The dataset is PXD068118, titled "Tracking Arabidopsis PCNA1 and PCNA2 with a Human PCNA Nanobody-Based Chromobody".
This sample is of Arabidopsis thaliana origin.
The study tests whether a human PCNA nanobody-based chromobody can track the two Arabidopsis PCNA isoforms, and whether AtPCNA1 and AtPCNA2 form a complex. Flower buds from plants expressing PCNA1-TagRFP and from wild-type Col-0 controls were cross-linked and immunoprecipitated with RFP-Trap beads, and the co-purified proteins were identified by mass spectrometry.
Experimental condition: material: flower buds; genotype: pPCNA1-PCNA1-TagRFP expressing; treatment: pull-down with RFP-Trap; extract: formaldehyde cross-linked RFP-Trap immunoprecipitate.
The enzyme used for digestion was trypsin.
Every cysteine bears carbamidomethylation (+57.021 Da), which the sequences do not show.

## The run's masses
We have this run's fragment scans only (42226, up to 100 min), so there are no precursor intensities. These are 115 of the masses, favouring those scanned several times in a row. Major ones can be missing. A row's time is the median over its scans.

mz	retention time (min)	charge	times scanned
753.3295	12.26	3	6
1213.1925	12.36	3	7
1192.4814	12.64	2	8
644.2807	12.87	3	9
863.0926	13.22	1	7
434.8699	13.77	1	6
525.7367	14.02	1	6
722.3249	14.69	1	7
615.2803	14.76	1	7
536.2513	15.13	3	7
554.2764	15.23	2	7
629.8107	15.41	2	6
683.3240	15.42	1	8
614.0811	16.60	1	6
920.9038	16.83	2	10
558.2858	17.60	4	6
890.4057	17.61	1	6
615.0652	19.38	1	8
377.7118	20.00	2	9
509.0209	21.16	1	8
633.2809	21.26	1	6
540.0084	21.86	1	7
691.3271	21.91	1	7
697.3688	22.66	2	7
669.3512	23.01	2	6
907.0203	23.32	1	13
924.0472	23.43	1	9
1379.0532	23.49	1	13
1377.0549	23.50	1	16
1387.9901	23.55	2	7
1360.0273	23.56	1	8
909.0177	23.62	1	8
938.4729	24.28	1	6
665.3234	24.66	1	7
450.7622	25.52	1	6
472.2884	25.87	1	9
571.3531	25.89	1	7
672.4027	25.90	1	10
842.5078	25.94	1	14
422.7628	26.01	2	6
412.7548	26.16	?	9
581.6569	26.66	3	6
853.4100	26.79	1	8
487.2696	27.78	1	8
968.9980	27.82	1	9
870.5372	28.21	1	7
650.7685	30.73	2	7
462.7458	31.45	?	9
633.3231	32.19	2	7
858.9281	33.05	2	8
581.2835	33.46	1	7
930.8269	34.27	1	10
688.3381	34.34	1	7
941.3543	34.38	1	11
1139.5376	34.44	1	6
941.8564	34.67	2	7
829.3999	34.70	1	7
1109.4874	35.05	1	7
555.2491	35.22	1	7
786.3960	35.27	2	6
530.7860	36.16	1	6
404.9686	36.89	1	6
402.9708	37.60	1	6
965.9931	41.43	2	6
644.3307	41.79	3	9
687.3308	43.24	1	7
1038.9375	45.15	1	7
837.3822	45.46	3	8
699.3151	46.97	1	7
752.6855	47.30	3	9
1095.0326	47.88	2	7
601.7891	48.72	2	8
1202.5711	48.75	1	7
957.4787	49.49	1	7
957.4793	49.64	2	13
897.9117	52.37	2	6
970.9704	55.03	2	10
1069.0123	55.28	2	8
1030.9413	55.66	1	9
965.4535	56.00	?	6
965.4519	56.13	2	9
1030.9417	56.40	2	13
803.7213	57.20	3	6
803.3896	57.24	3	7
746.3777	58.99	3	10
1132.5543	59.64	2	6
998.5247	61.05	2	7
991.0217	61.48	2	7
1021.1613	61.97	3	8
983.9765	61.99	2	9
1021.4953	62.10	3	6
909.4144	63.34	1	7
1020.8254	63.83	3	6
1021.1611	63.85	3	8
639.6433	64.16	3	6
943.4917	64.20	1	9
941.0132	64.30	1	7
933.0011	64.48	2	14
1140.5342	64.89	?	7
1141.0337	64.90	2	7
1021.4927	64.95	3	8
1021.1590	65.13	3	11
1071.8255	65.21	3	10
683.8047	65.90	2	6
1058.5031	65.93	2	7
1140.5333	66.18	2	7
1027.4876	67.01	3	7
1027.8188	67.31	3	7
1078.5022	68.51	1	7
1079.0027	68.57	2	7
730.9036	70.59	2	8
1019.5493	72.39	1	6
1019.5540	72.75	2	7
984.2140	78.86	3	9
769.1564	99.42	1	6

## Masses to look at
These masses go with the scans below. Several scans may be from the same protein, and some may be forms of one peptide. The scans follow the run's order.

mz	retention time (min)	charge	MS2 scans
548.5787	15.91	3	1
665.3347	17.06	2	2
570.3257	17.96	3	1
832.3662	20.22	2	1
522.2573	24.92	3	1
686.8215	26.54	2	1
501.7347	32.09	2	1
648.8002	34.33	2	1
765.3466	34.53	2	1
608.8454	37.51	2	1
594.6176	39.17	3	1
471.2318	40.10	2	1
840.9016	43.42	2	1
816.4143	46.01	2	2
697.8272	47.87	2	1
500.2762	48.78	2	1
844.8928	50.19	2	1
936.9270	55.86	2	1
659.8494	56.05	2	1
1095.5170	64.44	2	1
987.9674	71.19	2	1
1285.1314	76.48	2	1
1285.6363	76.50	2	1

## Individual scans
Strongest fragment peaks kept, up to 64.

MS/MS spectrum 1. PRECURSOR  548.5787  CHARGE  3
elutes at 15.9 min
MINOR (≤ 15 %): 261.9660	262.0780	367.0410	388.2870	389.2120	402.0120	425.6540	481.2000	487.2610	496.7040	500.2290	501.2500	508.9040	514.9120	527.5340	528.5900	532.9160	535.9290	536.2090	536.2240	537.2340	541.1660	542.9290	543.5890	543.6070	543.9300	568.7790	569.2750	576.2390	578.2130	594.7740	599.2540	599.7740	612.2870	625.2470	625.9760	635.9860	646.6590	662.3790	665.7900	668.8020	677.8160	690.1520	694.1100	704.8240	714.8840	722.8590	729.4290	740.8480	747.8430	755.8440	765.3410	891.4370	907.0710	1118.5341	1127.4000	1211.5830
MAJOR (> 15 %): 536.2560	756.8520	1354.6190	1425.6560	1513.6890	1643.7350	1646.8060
Peak identities: 388.2870 -> y3, 568.7790 -> y11^2+, 612.2870 -> y12^2+, 668.8020 -> y13-H2O^2+, 677.8160 -> y13^2+, 704.8240 -> y14-NH3^2+, 747.8430 -> y15-H2O^2+, 756.8520 -> y15^2+, 891.4370 -> y8, 1118.5341 -> y11-H2O, 1354.6190 -> y13, 1425.6560 -> y14, 1643.7350 -> precursor
Proposed peptides:
1. MSAMSSASDN[+0.9840]ASDLKK (0.50)
From: ATP synthase gamma chain 1, chloroplastic (ATPC1, Q01908), if the peptide is right

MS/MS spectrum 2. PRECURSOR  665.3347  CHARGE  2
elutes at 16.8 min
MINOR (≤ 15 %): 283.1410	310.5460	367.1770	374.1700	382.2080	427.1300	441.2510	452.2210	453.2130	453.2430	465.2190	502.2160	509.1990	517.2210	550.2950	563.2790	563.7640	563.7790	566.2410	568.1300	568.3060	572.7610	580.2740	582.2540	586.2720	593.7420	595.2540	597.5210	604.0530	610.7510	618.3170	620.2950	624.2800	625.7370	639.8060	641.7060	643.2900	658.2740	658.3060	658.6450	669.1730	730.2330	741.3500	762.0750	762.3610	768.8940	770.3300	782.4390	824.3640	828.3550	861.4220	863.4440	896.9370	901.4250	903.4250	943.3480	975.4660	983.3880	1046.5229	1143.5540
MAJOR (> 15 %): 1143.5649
Peak identities: 283.1410 -> internal PAN, 382.2080 -> internal VPAN, 452.2210 -> b5-NH3, 550.2950 -> b6-H2O, 563.2790 -> y11-H2O^2+, 563.7790 -> y11-NH3^2+, 568.3060 -> b6, 618.3170 -> y5, 658.3060 -> y6-NH3, 762.3610 -> y7, 824.3640 -> b9-NH3, 861.4220 -> y8, 975.4660 -> y9, 1046.5229 -> y10, 1143.5649 -> y11
Proposed peptides:
1. SVPANVSGEDINK (0.99)
From: 4-alpha-glucanotransferase DPE2 (DPE2, Q8RXD9)

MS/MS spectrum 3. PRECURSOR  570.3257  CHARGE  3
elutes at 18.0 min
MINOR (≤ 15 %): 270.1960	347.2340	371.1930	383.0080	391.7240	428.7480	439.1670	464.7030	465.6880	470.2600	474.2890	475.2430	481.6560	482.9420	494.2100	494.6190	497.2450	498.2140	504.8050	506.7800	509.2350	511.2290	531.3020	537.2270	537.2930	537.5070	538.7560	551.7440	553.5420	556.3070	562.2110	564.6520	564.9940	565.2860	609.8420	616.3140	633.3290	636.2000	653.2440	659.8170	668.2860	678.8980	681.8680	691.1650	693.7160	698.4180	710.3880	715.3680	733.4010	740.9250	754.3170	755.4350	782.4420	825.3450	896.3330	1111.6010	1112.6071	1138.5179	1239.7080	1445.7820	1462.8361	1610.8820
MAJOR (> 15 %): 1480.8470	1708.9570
Peak identities: 347.2340 -> y3, 371.1930 -> internal EQL, 428.7480 -> y8^2+, 470.2600 -> b4, 556.3070 -> y11^2+, 564.6520 -> precursor-NH3^3+, 681.8680 -> b13^2+, 698.4180 -> y6, 740.9250 -> y14^2+, 755.4350 -> y7, 1111.6010 -> y11, 1239.7080 -> y12, 1445.7820 -> b14-H2O, 1462.8361 -> y14-H2O, 1480.8470 -> y14, 1708.9570 -> precursor
Proposed peptides:
1. VEQLKPGTTGHTLTVK (0.90)
From: Uncharacterized protein At4g28440 (At4g28440, O49453)

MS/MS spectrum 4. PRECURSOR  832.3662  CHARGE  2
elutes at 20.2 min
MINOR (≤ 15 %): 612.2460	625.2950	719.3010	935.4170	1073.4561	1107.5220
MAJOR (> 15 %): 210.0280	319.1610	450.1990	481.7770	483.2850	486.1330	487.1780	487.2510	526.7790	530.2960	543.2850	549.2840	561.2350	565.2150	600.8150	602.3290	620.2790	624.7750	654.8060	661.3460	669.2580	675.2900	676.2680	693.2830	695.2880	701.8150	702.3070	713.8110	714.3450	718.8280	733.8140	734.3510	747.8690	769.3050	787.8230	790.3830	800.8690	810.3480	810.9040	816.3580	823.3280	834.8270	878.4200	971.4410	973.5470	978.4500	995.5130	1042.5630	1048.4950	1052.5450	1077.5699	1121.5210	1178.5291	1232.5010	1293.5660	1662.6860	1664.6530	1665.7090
Peak identities: 319.1610 -> y3, 450.1990 -> y4, 561.2350 -> y5-H2O, 693.2830 -> y6, 702.3070 -> y13-H2O^2+, 769.3050 -> b7-H2O, 971.4410 -> b9, 978.4500 -> y9, 1178.5291 -> y11, 1293.5660 -> y12
Proposed peptides:
1. NQQDAQ[+0.9840]TAINEMN[+0.9840]GK (0.20)
2. N[+0.9840]QQDAQTAINEMN[+0.9840]GK (0.15)
The doubt is over which residue is modified.
From: Oligouridylate-binding protein 1C (UBP1C, Q9LJH8) (or a close relative), if the peptide is right

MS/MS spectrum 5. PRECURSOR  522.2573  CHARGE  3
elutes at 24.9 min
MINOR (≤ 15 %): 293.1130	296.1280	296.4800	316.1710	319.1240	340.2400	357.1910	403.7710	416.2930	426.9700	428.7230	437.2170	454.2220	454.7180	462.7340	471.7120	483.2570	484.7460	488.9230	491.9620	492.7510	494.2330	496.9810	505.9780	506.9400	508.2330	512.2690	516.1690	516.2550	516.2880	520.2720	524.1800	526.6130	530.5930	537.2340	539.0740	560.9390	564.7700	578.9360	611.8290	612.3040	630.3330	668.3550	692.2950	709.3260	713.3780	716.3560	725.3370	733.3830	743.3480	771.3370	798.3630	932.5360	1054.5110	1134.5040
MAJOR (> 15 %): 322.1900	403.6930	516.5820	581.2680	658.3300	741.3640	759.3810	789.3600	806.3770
Peak identities: 322.1900 -> y2, 403.6930 -> y7^2+, 428.7230 -> b8^2+, 437.2170 -> y3, 454.2220 -> y8^2+, 492.7510 -> b9^2+, 494.2330 -> y4, 516.2550 -> precursor-H2O^3+, 516.5820 -> precursor-NH3^3+, 564.7700 -> b11^2+, 581.2680 -> y5, 630.3330 -> a6, 658.3300 -> b6, 692.2950 -> y6-NH3, 709.3260 -> y6, 741.3640 -> b7-H2O, 759.3810 -> b7, 789.3600 -> y7-NH3, 806.3770 -> y7, 1054.5110 -> y9
Proposed peptides:
1. GERPAFTPQSGN[+0.9840]FR (0.99)
From: Nucleolin 1 (NUCL1, Q9FVQ1)

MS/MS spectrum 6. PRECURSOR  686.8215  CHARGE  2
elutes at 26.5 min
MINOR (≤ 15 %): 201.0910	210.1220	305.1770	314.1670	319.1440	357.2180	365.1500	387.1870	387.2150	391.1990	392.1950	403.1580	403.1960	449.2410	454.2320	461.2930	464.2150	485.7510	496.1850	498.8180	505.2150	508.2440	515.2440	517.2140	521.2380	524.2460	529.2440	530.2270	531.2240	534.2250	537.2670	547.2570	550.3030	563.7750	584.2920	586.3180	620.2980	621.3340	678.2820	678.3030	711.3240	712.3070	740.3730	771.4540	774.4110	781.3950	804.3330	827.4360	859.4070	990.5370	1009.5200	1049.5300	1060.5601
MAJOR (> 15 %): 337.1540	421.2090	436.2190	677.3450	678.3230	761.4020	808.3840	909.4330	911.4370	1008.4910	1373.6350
Peak identities: 305.1770 -> y3, 365.1500 -> b4, 387.1870 -> internal IN[+0.9840]SA, 421.2090 -> internal GYVT, 436.2190 -> a5, 464.2150 -> b5, 547.2570 -> b6-H2O, 677.3450 -> y7, 678.2820 -> b7-H2O, 678.3030 -> precursor-NH3^2+, 808.3840 -> y8, 909.4330 -> y9, 1008.4910 -> y10
Proposed peptides:
1. GSGYVTMGSIN[+0.9840]SAK (0.80)
From: Pyruvate dehydrogenase E1 component subunit alpha (AT9943_LOCUS7, A0A7G2DRX4), if the peptide is right

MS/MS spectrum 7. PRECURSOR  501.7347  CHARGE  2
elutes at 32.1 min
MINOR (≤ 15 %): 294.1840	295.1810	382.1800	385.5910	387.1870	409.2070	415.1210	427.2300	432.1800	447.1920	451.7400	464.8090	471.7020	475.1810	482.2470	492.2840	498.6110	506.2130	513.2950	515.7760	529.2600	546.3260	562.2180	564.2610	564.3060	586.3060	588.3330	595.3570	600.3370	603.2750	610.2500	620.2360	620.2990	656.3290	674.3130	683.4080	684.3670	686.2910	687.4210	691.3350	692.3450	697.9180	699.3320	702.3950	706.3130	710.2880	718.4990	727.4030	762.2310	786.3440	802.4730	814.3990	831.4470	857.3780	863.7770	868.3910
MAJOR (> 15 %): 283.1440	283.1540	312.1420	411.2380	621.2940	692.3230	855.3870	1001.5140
Peak identities: 283.1440 -> a2, 294.1840 -> y2, 382.1800 -> b3, 409.2070 -> y3, 447.1920 -> internal YAPD, 475.1810 -> internal PDN[+0.9840]F, 603.2750 -> y5-H2O, 621.2940 -> y5, 674.3130 -> y6-H2O, 692.3230 -> y6, 855.3870 -> y7
Proposed peptides:
1. FYAPDN[+0.9840]FK (0.95)
From: Large ribosomal subunit protein uL10c (RPL10, Q9FY50)

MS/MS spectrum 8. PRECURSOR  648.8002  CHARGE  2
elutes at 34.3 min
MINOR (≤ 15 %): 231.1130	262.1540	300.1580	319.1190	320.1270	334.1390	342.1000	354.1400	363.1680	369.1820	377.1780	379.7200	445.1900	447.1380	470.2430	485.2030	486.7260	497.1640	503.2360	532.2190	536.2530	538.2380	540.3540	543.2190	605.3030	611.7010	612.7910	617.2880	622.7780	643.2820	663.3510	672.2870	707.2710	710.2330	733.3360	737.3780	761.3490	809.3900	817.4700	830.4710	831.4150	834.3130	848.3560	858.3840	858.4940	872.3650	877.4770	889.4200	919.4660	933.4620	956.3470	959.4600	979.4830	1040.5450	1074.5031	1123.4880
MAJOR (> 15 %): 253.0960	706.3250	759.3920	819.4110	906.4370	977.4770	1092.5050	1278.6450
Peak identities: 320.1270 -> b3, 334.1390 -> internal FDA, 445.1900 -> internal LSED, 447.1380 -> internal SEDD, 538.2380 -> y10-NH3^2+, 706.3250 -> y6, 819.4110 -> y7, 889.4200 -> y8-NH3, 906.4370 -> y8, 959.4600 -> y9-H2O, 977.4770 -> y9, 1074.5031 -> y10-H2O, 1092.5050 -> y10
Proposed peptides:
1. GFDASLSEDDIK (0.90)
From: Nucleolin 1 (NUCL1, Q9FVQ1)

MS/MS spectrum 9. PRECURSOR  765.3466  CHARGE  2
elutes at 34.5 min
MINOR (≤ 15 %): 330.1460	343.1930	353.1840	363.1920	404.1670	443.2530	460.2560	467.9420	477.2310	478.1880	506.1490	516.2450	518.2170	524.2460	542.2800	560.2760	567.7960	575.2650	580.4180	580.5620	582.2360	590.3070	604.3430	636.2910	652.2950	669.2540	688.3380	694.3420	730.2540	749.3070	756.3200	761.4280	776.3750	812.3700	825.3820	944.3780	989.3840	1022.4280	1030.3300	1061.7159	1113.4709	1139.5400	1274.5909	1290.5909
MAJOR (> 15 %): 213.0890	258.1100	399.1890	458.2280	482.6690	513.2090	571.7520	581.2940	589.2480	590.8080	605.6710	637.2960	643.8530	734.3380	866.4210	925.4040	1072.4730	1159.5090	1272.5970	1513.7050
Peak identities: 258.1100 -> b3, 353.1840 -> b4-H2O, 458.2280 -> b5, 524.2460 -> y4, 571.7520 -> y10-NH3^2+, 925.4040 -> y8, 1072.4730 -> y9, 1159.5090 -> y10, 1272.5970 -> y11
Proposed peptides:
1. DAALSFN[+0.9840]GTQYEGR (0.70)
2. DAALSFNGTQ[+0.9840]YEGR (0.15)
The doubt is over which residue is modified.
From: Pyruvate dehydrogenase E1 component subunit alpha (AT9943_LOCUS7, A0A7G2DRX4)

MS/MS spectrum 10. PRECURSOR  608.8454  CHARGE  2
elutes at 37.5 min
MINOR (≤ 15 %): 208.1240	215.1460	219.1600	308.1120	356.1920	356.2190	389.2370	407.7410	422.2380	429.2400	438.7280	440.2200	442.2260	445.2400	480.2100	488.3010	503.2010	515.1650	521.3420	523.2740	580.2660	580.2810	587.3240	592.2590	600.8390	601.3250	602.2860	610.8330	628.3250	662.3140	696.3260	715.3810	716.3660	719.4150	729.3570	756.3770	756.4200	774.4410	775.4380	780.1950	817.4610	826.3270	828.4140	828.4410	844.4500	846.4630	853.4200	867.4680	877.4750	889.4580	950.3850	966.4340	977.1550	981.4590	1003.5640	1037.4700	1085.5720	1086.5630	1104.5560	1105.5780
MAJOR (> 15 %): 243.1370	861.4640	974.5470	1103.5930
Peak identities: 243.1370 -> b2, 356.2190 -> b3, 389.2370 -> y3, 422.2380 -> y8-H2O^2+, 488.3010 -> y4, 601.3250 -> b6, 756.4200 -> y7-H2O, 774.4410 -> y7, 775.4380 -> y7 iso1, 828.4410 -> b8, 844.4500 -> y8-NH3, 861.4640 -> y8, 974.5470 -> y9, 1085.5720 -> y10-H2O, 1086.5630 -> y10-NH3, 1103.5930 -> y10
Proposed peptides:
1. IELSGTQVEIK (0.99)
From: RRM domain-containing protein (C24_LOCUS24044, A0A5S9Y9L8)

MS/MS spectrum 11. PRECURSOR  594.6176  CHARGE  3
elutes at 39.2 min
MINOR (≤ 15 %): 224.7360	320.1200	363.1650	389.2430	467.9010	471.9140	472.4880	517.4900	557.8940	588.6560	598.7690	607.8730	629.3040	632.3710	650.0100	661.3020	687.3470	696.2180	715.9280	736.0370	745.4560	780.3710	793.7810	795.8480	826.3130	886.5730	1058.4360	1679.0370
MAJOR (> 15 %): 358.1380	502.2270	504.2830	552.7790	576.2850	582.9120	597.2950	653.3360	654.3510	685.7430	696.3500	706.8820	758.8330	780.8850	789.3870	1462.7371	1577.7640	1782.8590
Relative to scan 8, the neutral mass is about 485.25 Da heavier. The peaks in common include that scan's b3. Moved by the same mass: scan 8's y9 to 1462.7371 (y13 here), y10 to 1577.7640 (y14 here).
Peak identities: 320.1200 -> b3, 504.2830 -> y4, 552.7790 -> y9^2+, 632.3710 -> y5, 687.3470 -> y12-H2O^2+, 696.3500 -> y12^2+, 745.4560 -> y6, 780.3710 -> y14-H2O^2+, 789.3870 -> y14^2+, 1462.7371 -> y13, 1577.7640 -> y14
Proposed peptides:
1. GFDASLSEDDIKN[+0.9840]TLR (0.98)
From: Nucleolin 1 (NUCL1, Q9FVQ1)

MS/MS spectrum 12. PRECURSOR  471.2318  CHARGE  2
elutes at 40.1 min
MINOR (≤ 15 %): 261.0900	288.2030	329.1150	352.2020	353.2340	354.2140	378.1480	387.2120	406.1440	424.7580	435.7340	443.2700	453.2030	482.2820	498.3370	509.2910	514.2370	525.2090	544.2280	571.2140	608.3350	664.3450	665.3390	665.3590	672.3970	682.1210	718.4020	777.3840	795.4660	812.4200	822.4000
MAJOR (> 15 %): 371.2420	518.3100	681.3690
Peak identities: 261.0900 -> b2, 354.2140 -> y3-NH3, 371.2420 -> y3, 406.1440 -> b3-H2O, 518.3100 -> y4, 571.2140 -> b4, 664.3450 -> y5-NH3, 681.3690 -> y5, 812.4200 -> y6
Proposed peptides:
1. EMYFPVR (0.99)
From: Large ribosomal subunit protein uL29w (RPL35D, Q9LZ41)

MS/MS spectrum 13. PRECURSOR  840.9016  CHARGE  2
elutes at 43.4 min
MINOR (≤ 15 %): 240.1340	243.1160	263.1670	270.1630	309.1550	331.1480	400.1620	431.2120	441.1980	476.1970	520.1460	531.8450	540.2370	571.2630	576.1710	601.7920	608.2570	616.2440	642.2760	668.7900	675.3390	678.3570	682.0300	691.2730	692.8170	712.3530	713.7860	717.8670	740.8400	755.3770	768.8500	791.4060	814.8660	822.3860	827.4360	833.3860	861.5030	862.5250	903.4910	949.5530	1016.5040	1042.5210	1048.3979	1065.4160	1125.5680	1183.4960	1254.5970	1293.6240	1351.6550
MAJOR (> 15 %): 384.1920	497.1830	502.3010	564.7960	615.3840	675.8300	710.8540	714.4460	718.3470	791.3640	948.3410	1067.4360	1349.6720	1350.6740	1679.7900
Peak identities: 331.1480 -> b3, 502.3010 -> y4, 615.3840 -> y5, 675.8300 -> y12^2+, 714.4460 -> y6, 791.3640 -> y14^2+, 861.5030 -> y7, 1048.3979 -> b10-H2O, 1293.6240 -> y11, 1350.6740 -> y12
Proposed peptides:
1. VCAGN[+0.9840]DN[+0.9840]SFVILNQK (0.35)
2. VCAGNDN[+0.9840]SFVILNQK isolated at M+1 (0.30)
3. VCAGN[+0.9840]DNSFVILNQK isolated at M+1 (0.30)
The 1 Da shift has two readings: isotope or deamidation.
From: T-complex protein 1 subunit zeta 1 (CCT6A, Q9M888)

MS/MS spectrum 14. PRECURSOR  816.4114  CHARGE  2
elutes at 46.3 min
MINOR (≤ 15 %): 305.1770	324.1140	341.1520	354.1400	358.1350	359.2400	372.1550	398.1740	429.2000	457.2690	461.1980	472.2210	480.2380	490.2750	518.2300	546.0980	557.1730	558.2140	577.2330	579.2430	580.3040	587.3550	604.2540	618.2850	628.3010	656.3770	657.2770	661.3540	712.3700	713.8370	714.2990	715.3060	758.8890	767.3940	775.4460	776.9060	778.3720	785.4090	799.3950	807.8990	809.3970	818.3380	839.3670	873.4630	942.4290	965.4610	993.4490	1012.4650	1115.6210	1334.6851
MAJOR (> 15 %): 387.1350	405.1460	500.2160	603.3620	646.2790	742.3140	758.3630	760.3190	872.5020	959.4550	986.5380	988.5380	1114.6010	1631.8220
Peak identities: 359.2400 -> y3, 387.1350 -> b3-H2O, 405.1460 -> b3, 490.2750 -> y4, 500.2160 -> b4-H2O, 518.2300 -> b4, 603.3620 -> y5, 618.2850 -> a5, 646.2790 -> b5, 742.3140 -> b6-H2O, 760.3190 -> b6, 775.4460 -> y7, 807.8990 -> precursor-NH3^2+, 839.3670 -> b7-H2O, 872.5020 -> y8, 965.4610 -> b9-CH4SO, 986.5380 -> y9, 1114.6010 -> y10, 1631.8220 -> precursor
Proposed peptides:
1. EM[+15.9949]QIQNPTAIMIAR (0.99)
From: T-complex protein 1 subunit zeta 1 (CCT6A, Q9M888) (or a close relative)

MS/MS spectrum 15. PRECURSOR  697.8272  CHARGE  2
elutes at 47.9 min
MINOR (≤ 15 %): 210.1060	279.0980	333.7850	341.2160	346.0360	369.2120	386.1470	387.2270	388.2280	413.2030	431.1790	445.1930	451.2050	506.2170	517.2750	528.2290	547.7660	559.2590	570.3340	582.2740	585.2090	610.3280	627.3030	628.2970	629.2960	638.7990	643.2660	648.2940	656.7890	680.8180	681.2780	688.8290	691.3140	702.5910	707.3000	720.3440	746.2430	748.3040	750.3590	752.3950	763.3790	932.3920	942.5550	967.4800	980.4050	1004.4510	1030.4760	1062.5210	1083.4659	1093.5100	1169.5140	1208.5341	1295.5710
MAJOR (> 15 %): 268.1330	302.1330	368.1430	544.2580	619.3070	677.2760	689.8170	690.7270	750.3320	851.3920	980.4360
Peak identities: 302.1330 -> b3, 445.1930 -> internal SDLE, 506.2170 -> y4, 544.2580 -> b5, 619.3070 -> y5, 627.3030 -> b6-H2O, 648.2940 -> y11^2+, 688.8290 -> precursor-H2O^2+, 750.3320 -> y6, 851.3920 -> y7, 980.4360 -> y8, 1004.4510 -> b9, 1093.5100 -> y9, 1208.5341 -> y10, 1295.5710 -> y11
Proposed peptides:
1. VSDLETMLDESR (0.99)
From: MAR-binding filament-like protein 1 (MFP1, Q9LW85)

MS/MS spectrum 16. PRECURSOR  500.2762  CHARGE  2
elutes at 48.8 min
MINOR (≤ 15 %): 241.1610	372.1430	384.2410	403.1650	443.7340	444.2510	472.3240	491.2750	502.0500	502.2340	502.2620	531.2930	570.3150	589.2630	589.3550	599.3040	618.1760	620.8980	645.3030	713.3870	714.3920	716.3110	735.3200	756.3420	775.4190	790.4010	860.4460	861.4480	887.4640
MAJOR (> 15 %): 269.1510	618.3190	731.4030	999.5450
Peak identities: -
Proposed peptides: no confident match

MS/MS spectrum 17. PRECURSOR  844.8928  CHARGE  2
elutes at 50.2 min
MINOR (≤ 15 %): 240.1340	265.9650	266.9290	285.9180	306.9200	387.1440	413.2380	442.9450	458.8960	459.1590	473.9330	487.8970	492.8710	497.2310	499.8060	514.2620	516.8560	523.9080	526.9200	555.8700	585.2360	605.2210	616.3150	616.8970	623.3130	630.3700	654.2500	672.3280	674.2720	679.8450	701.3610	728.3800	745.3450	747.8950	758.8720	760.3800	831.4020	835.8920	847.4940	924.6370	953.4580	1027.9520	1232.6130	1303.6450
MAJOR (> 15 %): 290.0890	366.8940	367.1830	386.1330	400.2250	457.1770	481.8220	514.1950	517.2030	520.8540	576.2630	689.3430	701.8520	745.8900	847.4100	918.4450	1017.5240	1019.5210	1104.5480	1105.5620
Peak identities: 386.1330 -> b3, 457.1770 -> b4, 514.1950 -> b5, 576.2630 -> y6, 585.2360 -> b6, 654.2500 -> b7-H2O, 672.3280 -> y7-NH3, 689.3430 -> y7, 760.3800 -> y8, 835.8920 -> precursor-H2O^2+, 847.4100 -> y9, 918.4450 -> y10, 1017.5240 -> y11, 1104.5480 -> y12, 1232.6130 -> y14, 1303.6450 -> y15
Proposed peptides:
1. [+42.0106]-MDPAGASVASAIGGEGEK (0.99)
From: AD domain-containing protein (At1g24050, A0A178WHV7)

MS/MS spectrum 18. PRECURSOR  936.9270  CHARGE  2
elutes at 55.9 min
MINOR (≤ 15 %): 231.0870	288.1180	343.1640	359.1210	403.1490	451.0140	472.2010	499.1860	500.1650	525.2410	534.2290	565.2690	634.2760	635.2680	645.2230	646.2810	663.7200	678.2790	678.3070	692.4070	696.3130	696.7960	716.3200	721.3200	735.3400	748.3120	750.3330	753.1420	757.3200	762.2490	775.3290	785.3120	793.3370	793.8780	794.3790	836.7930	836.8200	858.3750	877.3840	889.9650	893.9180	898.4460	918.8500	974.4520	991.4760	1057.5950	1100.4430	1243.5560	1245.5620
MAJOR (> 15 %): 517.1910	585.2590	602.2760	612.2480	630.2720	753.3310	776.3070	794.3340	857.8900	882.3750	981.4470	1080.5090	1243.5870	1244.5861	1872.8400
Peak identities: 288.1180 -> b3, 343.1640 -> internal N[+0.9840]NL, 359.1210 -> internal EN[+0.9840]N, 403.1490 -> b4, 472.2010 -> internal EN[+0.9840]NL, 499.1860 -> b5-H2O, 500.1650 -> b5-NH3, 517.1910 -> b5, 565.2690 -> y4, 602.2760 -> a6, 630.2720 -> b6, 678.3070 -> y5-H2O, 696.3130 -> y5, 753.3310 -> y6, 775.3290 -> b7-H2O, 776.3070 -> b7-NH3, 793.3370 -> b7, 857.8900 -> y14^2+, 882.3750 -> y7, 974.4520 -> b9-NH3, 981.4470 -> y8, 991.4760 -> b9, 1080.5090 -> y9, 1243.5870 -> y10, 1244.5861 -> y10 iso1, 1872.8400 -> precursor
Proposed peptides:
1. SAEN[+0.9840]NLYVVEGMQFDR (0.90)
2. SAENN[+0.9840]LYVVEGMQFDR (0.10)
The doubt is over which residue is modified.
From: Chaperonin 60 subunit beta 1, chloroplastic (CPN60B1, P21240) (or a close relative)

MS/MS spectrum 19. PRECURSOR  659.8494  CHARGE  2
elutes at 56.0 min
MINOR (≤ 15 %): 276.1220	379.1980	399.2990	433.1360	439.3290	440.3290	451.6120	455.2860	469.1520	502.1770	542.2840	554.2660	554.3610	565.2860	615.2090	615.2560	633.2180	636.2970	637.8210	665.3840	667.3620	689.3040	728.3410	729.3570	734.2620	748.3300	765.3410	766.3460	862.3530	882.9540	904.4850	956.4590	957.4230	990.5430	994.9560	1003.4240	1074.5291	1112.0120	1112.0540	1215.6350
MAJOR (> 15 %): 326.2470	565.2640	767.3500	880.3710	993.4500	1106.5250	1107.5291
Peak identities: 326.2470 -> b3, 379.1980 -> y3, 439.3290 -> b4, 554.3610 -> b5, 565.2640 -> y5, 636.2970 -> y6, 665.3840 -> b6-H2O, 748.3300 -> y7-NH3, 765.3410 -> y7, 862.3530 -> y8-H2O, 880.3710 -> y8, 993.4500 -> y9, 1106.5250 -> y10, 1107.5291 -> y10 iso1
Proposed peptides:
1. LVLLDEADAMTK (0.99)
From: Replication factor C subunit 5 (RFC5, Q9CAQ8)

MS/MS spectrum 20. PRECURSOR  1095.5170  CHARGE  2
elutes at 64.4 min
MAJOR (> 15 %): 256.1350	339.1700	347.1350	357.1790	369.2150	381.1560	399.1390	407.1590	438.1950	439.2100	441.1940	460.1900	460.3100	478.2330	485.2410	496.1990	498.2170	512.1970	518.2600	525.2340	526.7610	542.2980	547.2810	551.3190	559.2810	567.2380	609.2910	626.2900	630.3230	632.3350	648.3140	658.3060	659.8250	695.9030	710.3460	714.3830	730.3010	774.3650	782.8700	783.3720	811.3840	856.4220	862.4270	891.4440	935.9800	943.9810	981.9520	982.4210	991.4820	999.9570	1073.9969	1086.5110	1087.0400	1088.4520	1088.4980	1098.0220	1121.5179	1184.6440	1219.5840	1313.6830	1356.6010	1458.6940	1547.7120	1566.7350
Peak identities: 478.2330 -> y4, 542.2980 -> b4, 559.2810 -> y5-H2O, 658.3060 -> y13-H2O^2+, 774.3650 -> y7-NH3, 862.4270 -> y8, 982.4210 -> y18^2+, 991.4820 -> y9, 1086.5110 -> precursor-H2O^2+, 1219.5840 -> y11
Proposed peptides:
1. LLWEN[+0.9840]EAGGVEEADVVEMAK (0.20)
2. LLWENEAGGVEEADVVEMAK isolated at M+1 (0.10)
The 1 Da shift has two readings: isotope or deamidation.
From: Pentatricopeptide repeat-containing protein At3g49240, mitochondrial (EMB1796, Q9M3A8), if the peptide is right

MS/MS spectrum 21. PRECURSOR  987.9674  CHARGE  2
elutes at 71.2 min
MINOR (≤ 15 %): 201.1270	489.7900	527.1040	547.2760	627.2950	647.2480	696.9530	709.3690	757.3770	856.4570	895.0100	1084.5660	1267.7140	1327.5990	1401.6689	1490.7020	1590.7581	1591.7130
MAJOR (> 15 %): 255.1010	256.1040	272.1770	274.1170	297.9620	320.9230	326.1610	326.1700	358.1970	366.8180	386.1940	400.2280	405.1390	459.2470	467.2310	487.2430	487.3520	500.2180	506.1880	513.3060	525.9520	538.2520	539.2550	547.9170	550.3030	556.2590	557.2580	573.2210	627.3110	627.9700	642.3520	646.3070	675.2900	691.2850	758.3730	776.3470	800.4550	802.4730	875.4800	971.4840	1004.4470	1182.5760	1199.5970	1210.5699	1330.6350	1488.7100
Peak identities: 255.1010 -> b2-H2O, 272.1770 -> y2, 358.1970 -> a3, 386.1940 -> b3, 400.2280 -> y3, 459.2470 -> a4, 487.2430 -> b4, 513.3060 -> y4, 556.2590 -> b5-H2O, 627.2950 -> b6-H2O, 642.3520 -> y5, 757.3770 -> y6, 776.3470 -> b7, 856.4570 -> y7, 971.4840 -> y8, 1004.4470 -> b9, 1084.5660 -> y9, 1182.5760 -> y10-NH3, 1199.5970 -> y10, 1330.6350 -> y11, 1401.6689 -> y12, 1488.7100 -> y13
Proposed peptides:
1. [+42.0106]-TELTSAMDIDVDEIQPR (0.99)
From: Replication factor C subunit 5 (RFC5, Q9CAQ8)

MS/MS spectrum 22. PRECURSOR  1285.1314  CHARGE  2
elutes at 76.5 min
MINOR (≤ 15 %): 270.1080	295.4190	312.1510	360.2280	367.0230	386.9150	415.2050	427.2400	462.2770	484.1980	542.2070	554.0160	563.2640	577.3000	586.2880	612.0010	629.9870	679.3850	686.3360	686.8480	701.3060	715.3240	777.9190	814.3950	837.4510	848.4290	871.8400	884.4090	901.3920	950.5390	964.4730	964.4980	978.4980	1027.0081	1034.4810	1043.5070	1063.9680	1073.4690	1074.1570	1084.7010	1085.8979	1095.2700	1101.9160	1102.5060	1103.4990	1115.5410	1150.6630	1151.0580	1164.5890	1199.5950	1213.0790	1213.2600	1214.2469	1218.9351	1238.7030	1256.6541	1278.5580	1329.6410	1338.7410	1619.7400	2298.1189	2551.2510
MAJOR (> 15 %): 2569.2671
Peak identities: 360.2280 -> internal VIF, 577.3000 -> y5, 586.2880 -> b6, 701.3060 -> b7, 814.3950 -> b8, 837.4510 -> y7, 884.4090 -> b9-NH3, 950.5390 -> y8, 1073.4690 -> b11, 1150.6630 -> y10, 1338.7410 -> y12, 1619.7400 -> b17, 2298.1189 -> y22, 2569.2671 -> precursor
Proposed peptides:
1. TAVAQDDISGDGTTSTVIFIGELMK (0.90)
From: T-complex protein 1 subunit zeta 1 (CCT6A, Q9M888) (or a close relative)

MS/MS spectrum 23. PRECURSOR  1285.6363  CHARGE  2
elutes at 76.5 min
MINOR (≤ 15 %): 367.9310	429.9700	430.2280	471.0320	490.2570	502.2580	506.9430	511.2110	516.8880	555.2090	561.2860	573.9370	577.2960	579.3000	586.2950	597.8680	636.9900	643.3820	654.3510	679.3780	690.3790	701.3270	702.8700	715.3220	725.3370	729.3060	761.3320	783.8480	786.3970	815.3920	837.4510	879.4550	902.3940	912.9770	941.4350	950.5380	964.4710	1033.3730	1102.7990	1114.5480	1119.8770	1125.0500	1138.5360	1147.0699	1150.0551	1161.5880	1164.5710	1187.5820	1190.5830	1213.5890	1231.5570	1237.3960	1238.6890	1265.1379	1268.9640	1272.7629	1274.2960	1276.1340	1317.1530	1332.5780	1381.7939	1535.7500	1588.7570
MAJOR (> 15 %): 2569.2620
Peak identities: 502.2580 -> y4-H2O, 577.2960 -> y5, 690.3790 -> y6, 837.4510 -> y7, 941.4350 -> b10-NH3, 950.5380 -> y8, 1190.5830 -> y23-NH3^2+, 1231.5570 -> b13, 1276.1340 -> precursor-H2O^2+, 1332.5780 -> b14, 2569.2620 -> precursor
Proposed peptides:
1. TAVAQDDISGDGTTSTVIFIGELMK isolated at M+1 (0.40)
2. TAVAQ[+0.9840]DDISGDGTTSTVIFIGELMK (0.25)
The 1 Da shift has two readings: isotope or deamidation.
From: T-complex protein 1 subunit zeta 1 (CCT6A, Q9M888) (or a close relative), if the peptide is right

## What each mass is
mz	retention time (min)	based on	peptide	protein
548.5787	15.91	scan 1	MSAMSSASDN[+0.9840]ASDLKK (uncertain)	ATPC1, if the peptide is right
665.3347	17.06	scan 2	SVPANVSGEDINK	DPE2
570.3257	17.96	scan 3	VEQLKPGTTGHTLTVK	At4g28440
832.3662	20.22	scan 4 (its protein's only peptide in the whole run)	NQQDAQ[+0.9840]TAINEMN[+0.9840]GK (only a guess)	UBP1C (or a close relative), if the peptide is right (rests on one peptide)
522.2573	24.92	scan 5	GERPAFTPQSGN[+0.9840]FR	NUCL1
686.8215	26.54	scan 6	GSGYVTMGSIN[+0.9840]SAK (uncertain)	Pyruvate dehydrogenase E1 component subunit alpha (A0A7G2DRX4), if the peptide is right
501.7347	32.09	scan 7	FYAPDN[+0.9840]FK	RPL10
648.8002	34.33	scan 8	GFDASLSEDDIK	NUCL1
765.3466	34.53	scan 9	DAALSFN[+0.9840]GTQYEGR (site uncertain)	Pyruvate dehydrogenase E1 component subunit alpha (A0A7G2DRX4)
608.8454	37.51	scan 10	IELSGTQVEIK	RRM domain-containing protein (A0A5S9Y9L8)
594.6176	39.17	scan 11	GFDASLSEDDIKN[+0.9840]TLR	NUCL1
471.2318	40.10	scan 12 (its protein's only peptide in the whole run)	EMYFPVR	RPL35D (rests on one peptide)
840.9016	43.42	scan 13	VCAGN[+0.9840]DN[+0.9840]SFVILNQK (uncertain)	CCT6A
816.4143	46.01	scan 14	EM[+15.9949]QIQNPTAIMIAR	CCT6A (or a close relative)
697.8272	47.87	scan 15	VSDLETMLDESR	MFP1
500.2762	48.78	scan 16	not assigned	-
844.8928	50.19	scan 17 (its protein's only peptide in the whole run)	[+42.0106]-MDPAGASVASAIGGEGEK	AD domain-containing protein (A0A178WHV7) (rests on one peptide)
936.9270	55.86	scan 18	SAEN[+0.9840]NLYVVEGMQFDR (site uncertain)	CPN60B1 (or a close relative)
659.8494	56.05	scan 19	LVLLDEADAMTK	RFC5
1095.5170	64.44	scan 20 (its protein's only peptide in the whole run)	LLWEN[+0.9840]EAGGVEEADVVEMAK (only a guess)	EMB1796, if the peptide is right (rests on one peptide)
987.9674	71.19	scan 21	[+42.0106]-TELTSAMDIDVDEIQPR	RFC5
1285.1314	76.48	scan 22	TAVAQDDISGDGTTSTVIFIGELMK	CCT6A (or a close relative)
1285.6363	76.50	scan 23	TAVAQDDISGDGTTSTVIFIGELMK isolated at M+1 (only a guess)	CCT6A (or a close relative), if the peptide is right

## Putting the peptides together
- Scans 5, 8 and 11: 3 peptides of Nucleolin 1 (NUCL1, Q9FVQ1). These scans cover residues 379-392 and 407-422 of its 557 residues.
- Scans 13, 14 and 22: 3 peptides of T-complex protein 1 subunit zeta 1 (CCT6A, Q9M888). These scans cover residues 65-103 and 284-298 of its 535 residues. 2 of the peptides could also come from a close relative. Scan 23 may belong here too.
- Scans 19 and 21: 2 peptides of Replication factor C subunit 5 (RFC5, Q9CAQ8). These scans cover residues 2-18 and 141-152 of its 369 residues.